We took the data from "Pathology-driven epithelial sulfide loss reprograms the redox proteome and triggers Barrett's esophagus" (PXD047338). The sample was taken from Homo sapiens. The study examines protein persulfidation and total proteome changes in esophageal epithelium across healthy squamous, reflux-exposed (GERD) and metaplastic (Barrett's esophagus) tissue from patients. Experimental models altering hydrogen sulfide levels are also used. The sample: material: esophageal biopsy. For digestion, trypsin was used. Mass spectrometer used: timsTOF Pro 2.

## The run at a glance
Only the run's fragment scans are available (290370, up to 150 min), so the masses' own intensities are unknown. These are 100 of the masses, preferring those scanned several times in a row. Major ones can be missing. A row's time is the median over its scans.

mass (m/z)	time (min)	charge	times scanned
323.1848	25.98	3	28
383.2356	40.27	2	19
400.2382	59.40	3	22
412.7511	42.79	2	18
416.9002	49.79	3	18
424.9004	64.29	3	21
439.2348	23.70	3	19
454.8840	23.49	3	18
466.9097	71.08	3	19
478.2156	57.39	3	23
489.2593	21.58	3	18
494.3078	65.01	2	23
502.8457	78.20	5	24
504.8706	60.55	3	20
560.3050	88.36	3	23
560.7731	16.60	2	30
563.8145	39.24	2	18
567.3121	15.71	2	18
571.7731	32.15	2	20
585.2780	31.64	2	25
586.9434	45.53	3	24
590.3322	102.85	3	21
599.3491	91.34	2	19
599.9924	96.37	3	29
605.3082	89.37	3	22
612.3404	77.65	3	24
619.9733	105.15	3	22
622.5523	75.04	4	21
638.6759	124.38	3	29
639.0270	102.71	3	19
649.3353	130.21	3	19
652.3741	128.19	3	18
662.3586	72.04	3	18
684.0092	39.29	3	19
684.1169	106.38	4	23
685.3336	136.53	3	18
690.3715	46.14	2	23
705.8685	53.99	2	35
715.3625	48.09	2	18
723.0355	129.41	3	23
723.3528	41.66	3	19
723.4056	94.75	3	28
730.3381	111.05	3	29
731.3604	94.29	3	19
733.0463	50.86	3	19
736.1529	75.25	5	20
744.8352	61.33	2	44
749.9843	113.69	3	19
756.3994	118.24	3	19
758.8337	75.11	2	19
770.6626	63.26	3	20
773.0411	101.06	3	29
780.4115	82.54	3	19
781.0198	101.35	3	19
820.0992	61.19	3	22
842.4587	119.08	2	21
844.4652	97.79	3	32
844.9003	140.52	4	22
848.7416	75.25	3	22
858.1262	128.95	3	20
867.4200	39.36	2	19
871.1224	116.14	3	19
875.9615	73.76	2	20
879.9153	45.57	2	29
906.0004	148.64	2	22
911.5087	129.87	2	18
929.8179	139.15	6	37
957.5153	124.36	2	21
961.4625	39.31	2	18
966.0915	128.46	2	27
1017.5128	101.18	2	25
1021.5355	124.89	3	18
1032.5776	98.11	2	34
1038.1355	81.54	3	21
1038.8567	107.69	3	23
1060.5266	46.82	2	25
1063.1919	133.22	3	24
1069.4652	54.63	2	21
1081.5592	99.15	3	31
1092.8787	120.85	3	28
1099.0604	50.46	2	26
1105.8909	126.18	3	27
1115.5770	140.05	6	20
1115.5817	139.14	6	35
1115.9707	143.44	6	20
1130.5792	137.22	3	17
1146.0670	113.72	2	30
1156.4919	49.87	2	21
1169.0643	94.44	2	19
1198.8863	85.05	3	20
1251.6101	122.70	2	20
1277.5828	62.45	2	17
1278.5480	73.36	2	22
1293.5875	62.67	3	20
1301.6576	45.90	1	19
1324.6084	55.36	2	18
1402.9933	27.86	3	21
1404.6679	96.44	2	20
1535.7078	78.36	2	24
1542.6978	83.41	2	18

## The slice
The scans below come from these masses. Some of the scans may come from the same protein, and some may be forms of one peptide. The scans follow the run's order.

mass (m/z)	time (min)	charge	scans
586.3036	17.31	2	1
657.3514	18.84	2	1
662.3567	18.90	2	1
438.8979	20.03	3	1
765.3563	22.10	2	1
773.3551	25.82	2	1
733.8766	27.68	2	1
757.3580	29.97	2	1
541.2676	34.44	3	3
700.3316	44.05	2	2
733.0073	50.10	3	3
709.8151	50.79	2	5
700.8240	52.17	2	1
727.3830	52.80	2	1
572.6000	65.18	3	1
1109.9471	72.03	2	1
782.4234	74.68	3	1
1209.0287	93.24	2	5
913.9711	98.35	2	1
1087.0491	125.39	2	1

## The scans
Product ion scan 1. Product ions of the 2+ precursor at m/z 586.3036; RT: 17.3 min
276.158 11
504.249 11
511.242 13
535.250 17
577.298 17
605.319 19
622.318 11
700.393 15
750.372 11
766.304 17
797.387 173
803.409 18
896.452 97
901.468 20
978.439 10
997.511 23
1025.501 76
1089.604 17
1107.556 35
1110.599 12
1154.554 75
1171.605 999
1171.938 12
Likeliest peptide: NRVPSAGDVEK [high]
Source protein: Mitochondrial import receptor subunit TOM34 (TOMM34, Q15785)
Matched peaks: 276.158 -> y_2, 504.249 -> b_10-H2O²⁺, 577.298 -> prec-H2O²⁺, 797.387 -> b_8, 896.452 -> b_9, 901.468 -> y_9, 997.511 -> a_10, 1025.501 -> b_10, 1171.605 -> prec

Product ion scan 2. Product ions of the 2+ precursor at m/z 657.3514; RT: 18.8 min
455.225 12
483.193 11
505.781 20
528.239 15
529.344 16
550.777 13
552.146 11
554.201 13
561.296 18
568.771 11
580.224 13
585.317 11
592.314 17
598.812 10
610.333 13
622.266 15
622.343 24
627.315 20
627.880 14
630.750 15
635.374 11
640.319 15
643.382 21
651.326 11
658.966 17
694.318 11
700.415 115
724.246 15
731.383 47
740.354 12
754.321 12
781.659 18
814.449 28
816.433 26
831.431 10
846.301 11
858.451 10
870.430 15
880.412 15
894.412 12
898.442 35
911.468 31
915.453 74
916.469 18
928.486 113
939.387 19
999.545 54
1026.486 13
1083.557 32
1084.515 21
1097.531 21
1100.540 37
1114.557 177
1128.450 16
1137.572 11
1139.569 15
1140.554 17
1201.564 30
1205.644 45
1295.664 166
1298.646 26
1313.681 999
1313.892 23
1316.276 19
Likeliest peptide: AKDANNGNLQLR [very high]
Source protein: Lupus La protein (SSB, P05455)
Matched peaks: 529.344 -> y_4, 561.296 -> b_11-H2O²⁺, 643.382 -> y_5, 700.415 -> y_6, 814.449 -> y_7, 880.412 -> b_9-H2O, 898.442 -> b_9, 911.468 -> y_8-NH3, 928.486 -> y_8, 999.545 -> y_9, 1026.486 -> b_10, 1097.531 -> y_10-NH3, 1114.557 -> y_10, 1139.569 -> b_11, 1313.681 -> prec

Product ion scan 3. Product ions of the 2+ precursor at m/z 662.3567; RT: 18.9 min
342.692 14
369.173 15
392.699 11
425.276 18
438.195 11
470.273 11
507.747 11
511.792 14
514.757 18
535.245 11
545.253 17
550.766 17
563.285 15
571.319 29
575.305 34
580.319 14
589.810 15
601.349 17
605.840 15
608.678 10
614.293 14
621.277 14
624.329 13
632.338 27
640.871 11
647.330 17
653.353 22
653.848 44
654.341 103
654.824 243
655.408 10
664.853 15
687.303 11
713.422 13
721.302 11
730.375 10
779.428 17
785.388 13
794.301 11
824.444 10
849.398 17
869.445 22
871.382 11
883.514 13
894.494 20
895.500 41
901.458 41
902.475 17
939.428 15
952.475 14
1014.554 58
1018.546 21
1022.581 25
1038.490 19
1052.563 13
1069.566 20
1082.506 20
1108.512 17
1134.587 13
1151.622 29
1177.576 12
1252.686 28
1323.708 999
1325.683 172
Likeliest peptide: ATEKDKVEIYK [high]
Source protein: Exosome complex component CSL4 (EXOSC1, Q9Y3B2)
Matched peaks: 511.792 -> y_8²⁺, 545.253 -> b_5, 653.353 -> prec-H2O²⁺, 653.848 -> prec-NH3²⁺, 894.494 -> y_7, 901.458 -> b_8, 1014.554 -> b_9, 1022.581 -> y_8, 1134.587 -> y_9-NH3, 1151.622 -> y_9, 1252.686 -> y_10, 1323.708 -> prec

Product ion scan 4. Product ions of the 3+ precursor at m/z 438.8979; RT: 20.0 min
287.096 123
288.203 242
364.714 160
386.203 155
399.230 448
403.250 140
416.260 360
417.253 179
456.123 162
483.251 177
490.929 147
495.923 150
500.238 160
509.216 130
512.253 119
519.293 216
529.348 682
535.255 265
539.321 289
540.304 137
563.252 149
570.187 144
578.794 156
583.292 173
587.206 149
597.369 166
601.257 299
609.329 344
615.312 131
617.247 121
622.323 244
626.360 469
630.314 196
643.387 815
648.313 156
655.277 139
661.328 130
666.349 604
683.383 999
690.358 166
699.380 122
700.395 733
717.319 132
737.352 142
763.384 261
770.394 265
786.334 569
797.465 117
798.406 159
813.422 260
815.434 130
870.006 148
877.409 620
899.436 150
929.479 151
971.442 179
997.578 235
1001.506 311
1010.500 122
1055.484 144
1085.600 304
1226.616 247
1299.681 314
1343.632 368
Against scan 2, this peptide measures about 0.98 Da heavier. Recurring here: that scan's y_4 and y_5. Shifted by that mass: that scan's b_9 to 899.436, y_7 to 815.434, y_8 to 929.479.
Likeliest peptide: AKDANN(+0.98)GNLQLR [high]
Source protein: Lupus La protein (SSB, P05455)
Matched peaks: 287.096 -> internal NN(+0.98)G, 288.203 -> y_2, 386.203 -> b_4, 399.230 -> y_3-NH3, 416.260 -> y_3, 500.238 -> b_5, 529.348 -> y_4, 622.323 -> y_11²⁺, 626.360 -> y_5-NH3, 643.387 -> y_5, 655.277 -> b_7-NH3, 683.383 -> y_6-NH3, 786.334 -> b_8, 798.406 -> y_7-NH3, 815.434 -> y_7, 899.436 -> b_9, 929.479 -> y_8, 1226.616 -> y_11-NH3

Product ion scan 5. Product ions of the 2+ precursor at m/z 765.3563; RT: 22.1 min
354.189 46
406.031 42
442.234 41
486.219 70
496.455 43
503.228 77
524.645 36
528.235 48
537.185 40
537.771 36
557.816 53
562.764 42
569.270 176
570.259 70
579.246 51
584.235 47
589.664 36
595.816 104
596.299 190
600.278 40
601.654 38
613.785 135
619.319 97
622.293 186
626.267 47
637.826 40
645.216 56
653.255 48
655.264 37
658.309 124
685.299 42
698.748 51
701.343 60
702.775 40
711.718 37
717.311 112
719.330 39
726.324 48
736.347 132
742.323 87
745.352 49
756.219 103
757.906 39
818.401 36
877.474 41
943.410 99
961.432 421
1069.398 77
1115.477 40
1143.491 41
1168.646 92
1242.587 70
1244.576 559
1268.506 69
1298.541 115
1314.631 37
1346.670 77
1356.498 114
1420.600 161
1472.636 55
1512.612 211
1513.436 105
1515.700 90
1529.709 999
Likeliest peptide: not identified

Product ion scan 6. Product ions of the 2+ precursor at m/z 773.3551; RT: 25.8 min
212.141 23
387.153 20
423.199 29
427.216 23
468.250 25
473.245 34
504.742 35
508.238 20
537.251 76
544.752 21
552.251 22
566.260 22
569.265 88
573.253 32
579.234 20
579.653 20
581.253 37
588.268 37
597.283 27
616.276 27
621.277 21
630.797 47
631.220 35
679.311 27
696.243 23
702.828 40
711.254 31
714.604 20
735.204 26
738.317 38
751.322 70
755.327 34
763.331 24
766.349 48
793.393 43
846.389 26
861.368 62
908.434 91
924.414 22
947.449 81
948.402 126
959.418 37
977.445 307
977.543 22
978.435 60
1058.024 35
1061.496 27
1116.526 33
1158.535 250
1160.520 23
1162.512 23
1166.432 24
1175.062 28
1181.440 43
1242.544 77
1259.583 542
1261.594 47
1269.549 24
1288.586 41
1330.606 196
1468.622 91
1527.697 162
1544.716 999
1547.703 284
Likeliest peptide: SQAPGQPGASQW(+31.99)GSR [very low]
Source protein: DAZ-associated protein 1 (DAZAP1, Q96EP5), if the peptide is right
Matched peaks: 423.199 -> b_5-H2O, 537.251 -> y_4, 544.752 -> y_10-NH3²⁺, 552.251 -> b_6-NH3, 569.265 -> b_6, 573.253 -> y_11-NH3²⁺, 621.277 -> y_12-H2O²⁺, 959.418 -> y_9-H2O, 977.445 -> y_9, 1162.512 -> y_11, 1242.544 -> y_12-NH3, 1259.583 -> y_12, 1330.606 -> y_13

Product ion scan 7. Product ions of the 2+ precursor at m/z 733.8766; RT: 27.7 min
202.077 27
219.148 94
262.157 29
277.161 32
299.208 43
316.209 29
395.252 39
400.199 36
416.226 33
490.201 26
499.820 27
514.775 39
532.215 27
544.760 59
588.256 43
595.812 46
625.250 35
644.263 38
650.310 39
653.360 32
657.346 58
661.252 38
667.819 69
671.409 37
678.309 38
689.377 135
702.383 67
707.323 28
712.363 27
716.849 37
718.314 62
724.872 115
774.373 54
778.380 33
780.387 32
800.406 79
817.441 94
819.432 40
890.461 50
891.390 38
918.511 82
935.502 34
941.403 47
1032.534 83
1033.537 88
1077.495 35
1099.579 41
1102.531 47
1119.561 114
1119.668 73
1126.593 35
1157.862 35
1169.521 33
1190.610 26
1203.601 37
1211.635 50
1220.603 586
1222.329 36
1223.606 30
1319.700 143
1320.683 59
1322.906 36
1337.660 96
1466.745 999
Likeliest peptide: FVTSNTQELGKDK [very high]
Source protein: Serrate RNA effector molecule homolog (SRRT, Q9BXP5)
Matched peaks: 219.148 -> a_2, 299.208 -> internal LGK, 650.310 -> b_6, 689.377 -> y_6, 724.872 -> prec-H2O²⁺, 778.380 -> b_7, 800.406 -> y_7-NH3, 817.441 -> y_7, 1032.534 -> y_9, 1033.537 -> y_9 M+1, 1102.531 -> y_10-NH3, 1119.561 -> y_10, 1203.601 -> y_11-NH3, 1220.603 -> y_11, 1319.700 -> y_12, 1466.745 -> prec

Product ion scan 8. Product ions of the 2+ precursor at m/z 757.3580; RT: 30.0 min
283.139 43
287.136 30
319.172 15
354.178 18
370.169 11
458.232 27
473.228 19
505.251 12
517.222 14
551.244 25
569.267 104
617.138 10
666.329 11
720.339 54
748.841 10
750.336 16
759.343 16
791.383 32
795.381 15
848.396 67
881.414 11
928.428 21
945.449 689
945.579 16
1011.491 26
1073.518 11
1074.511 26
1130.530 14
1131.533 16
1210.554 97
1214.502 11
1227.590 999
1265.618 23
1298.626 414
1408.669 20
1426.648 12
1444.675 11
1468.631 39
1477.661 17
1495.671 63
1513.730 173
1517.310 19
Likeliest peptide: SQAPGQPGASQWGSR [very high]
Source protein: DAZ-associated protein 1 (DAZAP1, Q96EP5)
Matched peaks: 283.139 -> internal PGQ, 287.136 -> b_3, 319.172 -> y_3, 354.178 -> internal QAPG, 473.228 -> y_9²⁺, 505.251 -> y_4, 569.267 -> b_6, 666.329 -> b_7, 720.339 -> y_6, 748.841 -> prec-NH3²⁺, 791.383 -> y_7, 848.396 -> y_8, 881.414 -> b_10, 928.428 -> y_9-NH3, 945.449 -> y_9, 1073.518 -> y_10, 1130.530 -> y_11, 1131.533 -> y_11 M+1, 1210.554 -> y_12-NH3, 1227.590 -> y_12, 1298.626 -> y_13, 1408.669 -> y_14-H2O

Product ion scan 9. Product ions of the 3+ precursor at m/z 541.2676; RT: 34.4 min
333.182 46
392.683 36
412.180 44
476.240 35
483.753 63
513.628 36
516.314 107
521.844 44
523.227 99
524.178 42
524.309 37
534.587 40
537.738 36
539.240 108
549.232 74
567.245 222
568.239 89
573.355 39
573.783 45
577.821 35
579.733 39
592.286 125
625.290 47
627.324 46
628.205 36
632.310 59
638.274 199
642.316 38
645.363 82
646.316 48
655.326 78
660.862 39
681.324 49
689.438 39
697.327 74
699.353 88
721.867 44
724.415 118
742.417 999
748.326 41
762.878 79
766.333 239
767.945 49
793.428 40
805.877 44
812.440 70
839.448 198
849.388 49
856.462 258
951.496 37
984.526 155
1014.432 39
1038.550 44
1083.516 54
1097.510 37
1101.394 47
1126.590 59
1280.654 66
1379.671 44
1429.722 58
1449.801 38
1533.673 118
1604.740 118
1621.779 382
Likeliest peptide: PEDGPAAQNPENVKR [very high]
Source protein: 2-oxoglutarate dehydrogenase complex component E1 (OGDH, Q02218)
Matched peaks: 483.753 -> y_8-H2O²⁺, 539.240 -> a_6, 549.232 -> b_6-H2O, 567.245 -> b_6, 638.274 -> b_7, 645.363 -> y_5, 724.415 -> y_6-H2O, 742.417 -> y_6, 748.326 -> b_8-H2O, 762.878 -> y_14²⁺, 766.333 -> b_8, 839.448 -> y_7-NH3, 856.462 -> y_7, 984.526 -> y_8, 1126.590 -> y_10, 1280.654 -> y_12, 1621.779 -> prec

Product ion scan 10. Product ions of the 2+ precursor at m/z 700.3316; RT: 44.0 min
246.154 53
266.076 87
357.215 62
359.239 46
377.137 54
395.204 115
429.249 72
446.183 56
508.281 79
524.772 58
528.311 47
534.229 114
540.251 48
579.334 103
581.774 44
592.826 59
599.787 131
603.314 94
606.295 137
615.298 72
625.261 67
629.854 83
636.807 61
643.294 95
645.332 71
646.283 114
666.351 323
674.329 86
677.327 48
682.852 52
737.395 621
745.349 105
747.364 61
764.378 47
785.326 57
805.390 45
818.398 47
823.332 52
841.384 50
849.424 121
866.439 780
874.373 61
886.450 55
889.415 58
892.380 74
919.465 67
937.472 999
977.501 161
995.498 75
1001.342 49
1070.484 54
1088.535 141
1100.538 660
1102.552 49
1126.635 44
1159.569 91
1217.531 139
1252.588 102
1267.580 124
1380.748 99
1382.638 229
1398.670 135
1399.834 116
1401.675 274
Likeliest peptide: NGQYAEASALYGR [very high]
Source protein: Mitochondrial import receptor subunit TOM34 (TOMM34, Q15785)
Matched peaks: 395.204 -> y_3, 508.281 -> y_4, 534.229 -> b_5, 579.334 -> y_5, 606.295 -> y_11-NH3²⁺, 666.351 -> y_6, 737.395 -> y_7, 866.439 -> y_8, 874.373 -> b_9-H2O, 892.380 -> b_9, 919.465 -> y_9-H2O, 937.472 -> y_9, 1100.538 -> y_10

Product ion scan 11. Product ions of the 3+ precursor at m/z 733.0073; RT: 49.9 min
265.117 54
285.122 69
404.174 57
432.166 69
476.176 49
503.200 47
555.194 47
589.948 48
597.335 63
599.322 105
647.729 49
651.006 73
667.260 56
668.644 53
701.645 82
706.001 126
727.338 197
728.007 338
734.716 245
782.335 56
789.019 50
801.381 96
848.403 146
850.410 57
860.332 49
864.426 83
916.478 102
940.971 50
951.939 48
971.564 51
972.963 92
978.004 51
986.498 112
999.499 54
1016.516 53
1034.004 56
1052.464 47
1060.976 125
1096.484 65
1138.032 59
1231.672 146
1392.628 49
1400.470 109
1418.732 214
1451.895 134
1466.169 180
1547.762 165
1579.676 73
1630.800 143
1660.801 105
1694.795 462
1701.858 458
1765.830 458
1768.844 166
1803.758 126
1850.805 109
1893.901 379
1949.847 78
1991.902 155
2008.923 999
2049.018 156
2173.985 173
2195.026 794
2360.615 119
Likeliest peptide: STNEAM(+15.99)EWM(+15.99)NNKLNLQNK [high]
Source protein: Heat shock 70 kDa protein 4 (HSPA4, P34932)
Matched peaks: 285.122 -> b_3-H2O, 404.174 -> a_4, 432.166 -> b_4, 599.322 -> y_5-NH3, 727.338 -> prec-NH3³⁺, 782.335 -> b_13-H2O²⁺, 971.564 -> y_8, 1418.732 -> y_11, 1547.762 -> y_12, 1630.800 -> y_13-CH4SO, 1694.795 -> y_13, 1765.830 -> y_14, 1991.902 -> y_16-NH3, 2008.923 -> y_16

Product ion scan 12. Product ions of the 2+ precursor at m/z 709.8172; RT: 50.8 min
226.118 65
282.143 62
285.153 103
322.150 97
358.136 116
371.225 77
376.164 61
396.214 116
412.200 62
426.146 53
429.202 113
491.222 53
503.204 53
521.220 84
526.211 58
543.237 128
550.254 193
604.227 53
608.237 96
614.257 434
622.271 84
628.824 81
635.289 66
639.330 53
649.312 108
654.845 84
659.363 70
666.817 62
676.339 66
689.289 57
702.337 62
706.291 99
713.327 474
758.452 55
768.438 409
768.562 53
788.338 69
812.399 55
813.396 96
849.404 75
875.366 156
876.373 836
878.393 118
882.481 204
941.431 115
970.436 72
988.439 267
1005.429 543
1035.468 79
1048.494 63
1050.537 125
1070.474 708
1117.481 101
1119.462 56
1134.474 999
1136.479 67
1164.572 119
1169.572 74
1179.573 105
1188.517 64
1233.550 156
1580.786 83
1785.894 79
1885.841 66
Likeliest peptide: NAVEEYVYEM(+15.99)R [very high]
Source protein: Heat shock 70 kDa protein 4 (HSPA4, P34932)
Matched peaks: 285.153 -> b_3, 322.150 -> y_2, 521.220 -> internal VEEY, 526.211 -> b_5-NH3, 543.237 -> b_5, 614.257 -> y_4, 706.291 -> b_6, 713.327 -> y_5, 788.338 -> b_7-NH3, 876.373 -> y_6, 941.431 -> y_7-CH4SO, 1005.429 -> y_7, 1070.474 -> y_8-CH4SO, 1134.474 -> y_8, 1233.550 -> y_9

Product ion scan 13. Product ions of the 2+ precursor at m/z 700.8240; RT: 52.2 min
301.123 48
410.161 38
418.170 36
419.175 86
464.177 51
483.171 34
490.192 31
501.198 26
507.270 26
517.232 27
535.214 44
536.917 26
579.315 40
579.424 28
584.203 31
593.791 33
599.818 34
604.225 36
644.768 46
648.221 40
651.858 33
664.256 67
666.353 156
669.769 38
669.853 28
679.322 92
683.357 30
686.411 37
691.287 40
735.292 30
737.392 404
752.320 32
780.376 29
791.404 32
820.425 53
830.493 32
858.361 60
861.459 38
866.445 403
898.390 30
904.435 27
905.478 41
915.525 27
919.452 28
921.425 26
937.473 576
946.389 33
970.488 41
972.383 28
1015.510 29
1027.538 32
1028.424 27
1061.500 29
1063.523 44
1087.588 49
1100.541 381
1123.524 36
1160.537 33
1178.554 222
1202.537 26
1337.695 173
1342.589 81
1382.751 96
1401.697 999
Compared with scan 10, the neutral mass is about 0.98 Da heavier. Shared peaks include scan 10's y_6, y_7, y_9 and y_10. Shifted by that mass: scan 10's b_5 to 535.214.
Likeliest peptide: N(+0.98)GQYAEASALYGR [high]; alternatively NGQ(+0.98)YAEASALYGR [very low]
Too few site-determining ions to place the modification firmly.
Source protein: Mitochondrial import receptor subunit TOM34 (TOMM34, Q15785)
Matched peaks under the best match: 464.177 -> b_4, 535.214 -> b_5, 664.256 -> b_6, 666.353 -> y_6, 735.292 -> b_7, 737.392 -> y_7, 937.473 -> y_9, 1100.541 -> y_10

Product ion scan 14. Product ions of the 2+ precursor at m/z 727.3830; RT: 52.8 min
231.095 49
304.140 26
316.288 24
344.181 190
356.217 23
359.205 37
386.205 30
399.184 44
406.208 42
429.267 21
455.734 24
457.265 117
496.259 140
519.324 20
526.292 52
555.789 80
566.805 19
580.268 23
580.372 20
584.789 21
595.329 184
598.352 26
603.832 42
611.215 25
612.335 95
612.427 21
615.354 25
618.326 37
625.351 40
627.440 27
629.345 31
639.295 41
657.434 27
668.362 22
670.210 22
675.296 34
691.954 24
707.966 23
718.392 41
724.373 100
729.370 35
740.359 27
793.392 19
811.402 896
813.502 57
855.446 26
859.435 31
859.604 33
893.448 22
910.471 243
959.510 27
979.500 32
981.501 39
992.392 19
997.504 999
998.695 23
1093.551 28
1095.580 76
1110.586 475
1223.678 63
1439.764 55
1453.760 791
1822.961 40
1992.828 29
Likeliest peptide: TELISVSEVHPSR [very high]
Source protein: Signal transducer and activator of transcription 1-alpha/beta (STAT1, P42224)
Matched peaks: 231.095 -> b_2, 344.181 -> b_3, 356.217 -> internal ELI, 359.205 -> y_3, 406.208 -> y_7²⁺, 429.267 -> a_4, 455.734 -> y_8²⁺, 457.265 -> b_4, 496.259 -> y_4, 526.292 -> b_5-H2O, 555.789 -> y_10²⁺, 595.329 -> y_5, 603.832 -> y_11-NH3²⁺, 612.335 -> y_11²⁺, 625.351 -> b_6-H2O, 668.362 -> y_12-NH3²⁺, 718.392 -> prec-H2O²⁺, 724.373 -> y_6, 793.392 -> y_7-H2O, 811.402 -> y_7, 859.435 -> b_8, 893.448 -> y_8-NH3, 910.471 -> y_8, 979.500 -> y_9-H2O, 997.504 -> y_9, 1093.551 -> y_10-NH3, 1095.580 -> b_10, 1110.586 -> y_10, 1223.678 -> y_11, 1453.760 -> prec

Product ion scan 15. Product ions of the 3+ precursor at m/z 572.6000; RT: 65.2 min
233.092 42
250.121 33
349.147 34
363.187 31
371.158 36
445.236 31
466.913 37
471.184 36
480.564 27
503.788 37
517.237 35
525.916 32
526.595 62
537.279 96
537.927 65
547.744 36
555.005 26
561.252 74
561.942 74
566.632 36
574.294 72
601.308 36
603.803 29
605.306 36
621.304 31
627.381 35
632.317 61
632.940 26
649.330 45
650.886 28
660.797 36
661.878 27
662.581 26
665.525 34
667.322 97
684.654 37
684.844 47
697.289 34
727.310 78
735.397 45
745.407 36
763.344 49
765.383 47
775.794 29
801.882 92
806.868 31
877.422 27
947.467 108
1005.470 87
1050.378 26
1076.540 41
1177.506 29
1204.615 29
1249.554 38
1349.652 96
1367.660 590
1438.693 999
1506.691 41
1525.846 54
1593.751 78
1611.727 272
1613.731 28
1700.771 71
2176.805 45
Likeliest peptide: NYAGAYREWLEKES [high]
Source protein: Thiosulfate:glutathione sulfurtransferase (TSTD1, Q8NFU3)
Matched peaks: 250.121 -> a_2, 349.147 -> b_3, 363.187 -> y_3, 547.744 -> b_9-NH3²⁺, 605.306 -> y_5, 1076.540 -> y_8, 1349.652 -> y_11-H2O, 1367.660 -> y_11, 1438.693 -> y_12, 1593.751 -> b_13-NH3

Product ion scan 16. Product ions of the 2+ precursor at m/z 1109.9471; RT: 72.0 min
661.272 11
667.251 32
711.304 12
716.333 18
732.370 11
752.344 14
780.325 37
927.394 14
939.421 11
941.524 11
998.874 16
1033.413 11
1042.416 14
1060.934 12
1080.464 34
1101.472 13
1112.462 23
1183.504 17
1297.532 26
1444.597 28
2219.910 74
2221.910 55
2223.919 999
Likeliest peptide: unknown

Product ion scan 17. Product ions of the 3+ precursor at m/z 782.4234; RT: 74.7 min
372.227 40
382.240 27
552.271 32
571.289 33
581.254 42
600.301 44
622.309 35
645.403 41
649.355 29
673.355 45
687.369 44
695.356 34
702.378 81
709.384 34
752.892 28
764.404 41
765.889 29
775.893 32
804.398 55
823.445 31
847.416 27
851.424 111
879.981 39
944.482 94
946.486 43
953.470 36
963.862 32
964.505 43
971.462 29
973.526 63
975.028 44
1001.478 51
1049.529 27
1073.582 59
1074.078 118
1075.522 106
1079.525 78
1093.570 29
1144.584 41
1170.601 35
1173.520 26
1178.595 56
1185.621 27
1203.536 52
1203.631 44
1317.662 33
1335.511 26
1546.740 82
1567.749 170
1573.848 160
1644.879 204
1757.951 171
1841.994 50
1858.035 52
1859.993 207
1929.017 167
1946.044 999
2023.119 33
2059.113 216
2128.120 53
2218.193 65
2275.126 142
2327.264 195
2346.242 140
Likeliest peptide: AGASISTLAGLSLKEGEDQKEIK [very high]
Source protein: Dynactin subunit 4 (DCTN4, Q9UJW0)
Matched peaks: 645.403 -> y_5, 702.378 -> y_12²⁺, 946.486 -> y_8, 964.505 -> y_18-H2O²⁺, 973.526 -> y_18²⁺, 1073.582 -> y_20²⁺, 1074.078 -> y_20²⁺ M+1, 1075.522 -> y_9, 1185.621 -> y_10-H2O, 1203.631 -> y_10, 1573.848 -> y_14, 1644.879 -> y_15, 1757.951 -> y_16, 1841.994 -> y_17-NH3, 1929.017 -> y_18-NH3, 1946.044 -> y_18, 2059.113 -> y_19, 2128.120 -> y_20-H2O

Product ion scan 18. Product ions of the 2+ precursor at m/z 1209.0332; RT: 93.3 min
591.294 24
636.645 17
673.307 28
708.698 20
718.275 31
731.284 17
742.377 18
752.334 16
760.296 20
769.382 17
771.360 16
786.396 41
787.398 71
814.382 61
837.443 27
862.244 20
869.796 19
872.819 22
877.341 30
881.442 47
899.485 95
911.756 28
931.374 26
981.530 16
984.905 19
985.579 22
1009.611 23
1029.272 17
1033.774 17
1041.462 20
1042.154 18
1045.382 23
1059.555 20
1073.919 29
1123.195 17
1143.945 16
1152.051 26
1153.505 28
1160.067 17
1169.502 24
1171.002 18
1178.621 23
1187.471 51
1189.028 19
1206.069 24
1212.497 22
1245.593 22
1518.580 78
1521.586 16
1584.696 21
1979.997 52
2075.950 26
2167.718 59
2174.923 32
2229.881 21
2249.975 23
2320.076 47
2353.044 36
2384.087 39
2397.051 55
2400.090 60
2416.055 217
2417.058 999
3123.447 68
Likeliest peptide: LQTTDNLLPM(+15.99)SPEEFDEVS(+79.97)R [moderate]
Source protein: Signal transducer and activator of transcription 1-alpha/beta (STAT1, P42224), if the peptide is right
Matched peaks: 673.307 -> b_6, 769.382 -> b_7-NH3, 786.396 -> b_7, 899.485 -> b_8, 1187.471 -> y_9, 1518.580 -> y_12, 2075.950 -> b_18, 2417.058 -> prec

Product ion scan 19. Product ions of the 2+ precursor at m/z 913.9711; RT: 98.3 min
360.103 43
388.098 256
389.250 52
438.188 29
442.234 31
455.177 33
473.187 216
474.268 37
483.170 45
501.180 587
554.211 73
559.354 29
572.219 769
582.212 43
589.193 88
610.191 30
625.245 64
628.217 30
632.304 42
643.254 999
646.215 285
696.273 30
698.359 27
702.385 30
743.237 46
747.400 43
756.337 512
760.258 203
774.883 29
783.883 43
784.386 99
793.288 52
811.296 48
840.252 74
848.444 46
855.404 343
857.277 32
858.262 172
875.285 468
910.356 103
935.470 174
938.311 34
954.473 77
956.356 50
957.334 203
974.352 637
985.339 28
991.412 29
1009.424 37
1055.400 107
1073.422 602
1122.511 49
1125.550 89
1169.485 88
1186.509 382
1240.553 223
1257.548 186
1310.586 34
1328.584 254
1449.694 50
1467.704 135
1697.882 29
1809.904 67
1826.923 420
Likeliest peptide: LFVGGLDW(+3.99)STTQETLR [low]
Source protein: DAZ-associated protein 1 (DAZAP1, Q96EP5), if the peptide is right
Matched peaks: 389.250 -> y_3, 474.268 -> b_5, 702.385 -> b_7, 747.400 -> y_6, 774.883 -> y_14-H2O²⁺, 783.883 -> y_14²⁺, 848.444 -> y_7, 935.470 -> y_8, 1125.550 -> y_9, 1449.694 -> y_13-H2O, 1467.704 -> y_13, 1826.923 -> prec

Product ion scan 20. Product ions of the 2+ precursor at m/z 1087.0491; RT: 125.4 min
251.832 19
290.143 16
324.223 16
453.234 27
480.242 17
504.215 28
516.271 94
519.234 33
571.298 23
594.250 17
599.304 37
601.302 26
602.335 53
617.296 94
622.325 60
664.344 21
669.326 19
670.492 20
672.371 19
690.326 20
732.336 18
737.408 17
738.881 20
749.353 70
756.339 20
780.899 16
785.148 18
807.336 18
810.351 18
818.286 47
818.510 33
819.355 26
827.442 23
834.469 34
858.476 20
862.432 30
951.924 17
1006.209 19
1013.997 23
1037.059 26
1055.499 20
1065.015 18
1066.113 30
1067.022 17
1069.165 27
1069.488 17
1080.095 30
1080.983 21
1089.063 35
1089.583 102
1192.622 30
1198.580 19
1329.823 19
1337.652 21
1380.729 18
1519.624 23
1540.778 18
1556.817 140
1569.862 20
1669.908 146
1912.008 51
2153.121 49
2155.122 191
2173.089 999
Likeliest peptide: TSTVDLPIENQLLW(+31.99)QIDR [low]
Source protein: Heat shock 70 kDa protein 4 (HSPA4, P34932), if the peptide is right
Matched peaks: 290.143 -> y_2, 599.304 -> b_6-H2O, 732.336 -> y_5-NH3, 749.353 -> y_5, 827.442 -> b_8, 862.432 -> y_6, 1198.580 -> b_11, 2173.089 -> prec

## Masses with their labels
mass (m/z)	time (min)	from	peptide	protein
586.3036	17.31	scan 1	NRVPSAGDVEK	TOMM34
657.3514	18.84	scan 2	AKDANNGNLQLR	SSB
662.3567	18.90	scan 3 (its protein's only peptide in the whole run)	ATEKDKVEIYK	EXOSC1 (rests on one peptide)
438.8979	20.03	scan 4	AKDANN(+0.98)GNLQLR	SSB
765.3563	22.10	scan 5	unknown	-
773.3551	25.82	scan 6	SQAPGQPGASQW(+31.99)GSR (only a guess)	DAZAP1, if the peptide is right
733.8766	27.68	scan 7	FVTSNTQELGKDK	SRRT
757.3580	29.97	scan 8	SQAPGQPGASQWGSR	DAZAP1
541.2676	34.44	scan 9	PEDGPAAQNPENVKR	OGDH
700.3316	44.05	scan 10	NGQYAEASALYGR	TOMM34
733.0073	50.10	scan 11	STNEAM(+15.99)EWM(+15.99)NNKLNLQNK	HSPA4
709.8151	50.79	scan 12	NAVEEYVYEM(+15.99)R	HSPA4
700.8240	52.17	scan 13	N(+0.98)GQYAEASALYGR (site uncertain)	TOMM34
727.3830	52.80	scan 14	TELISVSEVHPSR	STAT1
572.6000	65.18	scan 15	NYAGAYREWLEKES	TSTD1
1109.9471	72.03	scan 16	unknown	-
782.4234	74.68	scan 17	AGASISTLAGLSLKEGEDQKEIK	DCTN4
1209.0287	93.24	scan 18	LQTTDNLLPM(+15.99)SPEEFDEVS(+79.97)R (uncertain)	STAT1, if the peptide is right
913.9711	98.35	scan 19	LFVGGLDW(+3.99)STTQETLR (only a guess)	DAZAP1, if the peptide is right
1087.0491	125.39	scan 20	TSTVDLPIENQLLW(+31.99)QIDR (only a guess)	HSPA4, if the peptide is right

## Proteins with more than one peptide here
- Scans 1, 10 and 13: 2 peptides of Mitochondrial import receptor subunit TOM34 (TOMM34, Q15785). These scans cover residues 22-34 and 182-192 of its 309 residues.
- Scans 11 and 12: 2 peptides of Heat shock 70 kDa protein 4 (HSPA4, P34932). These scans cover residues 619-629 and 737-754 of its 840 residues. Scan 20 may belong here too.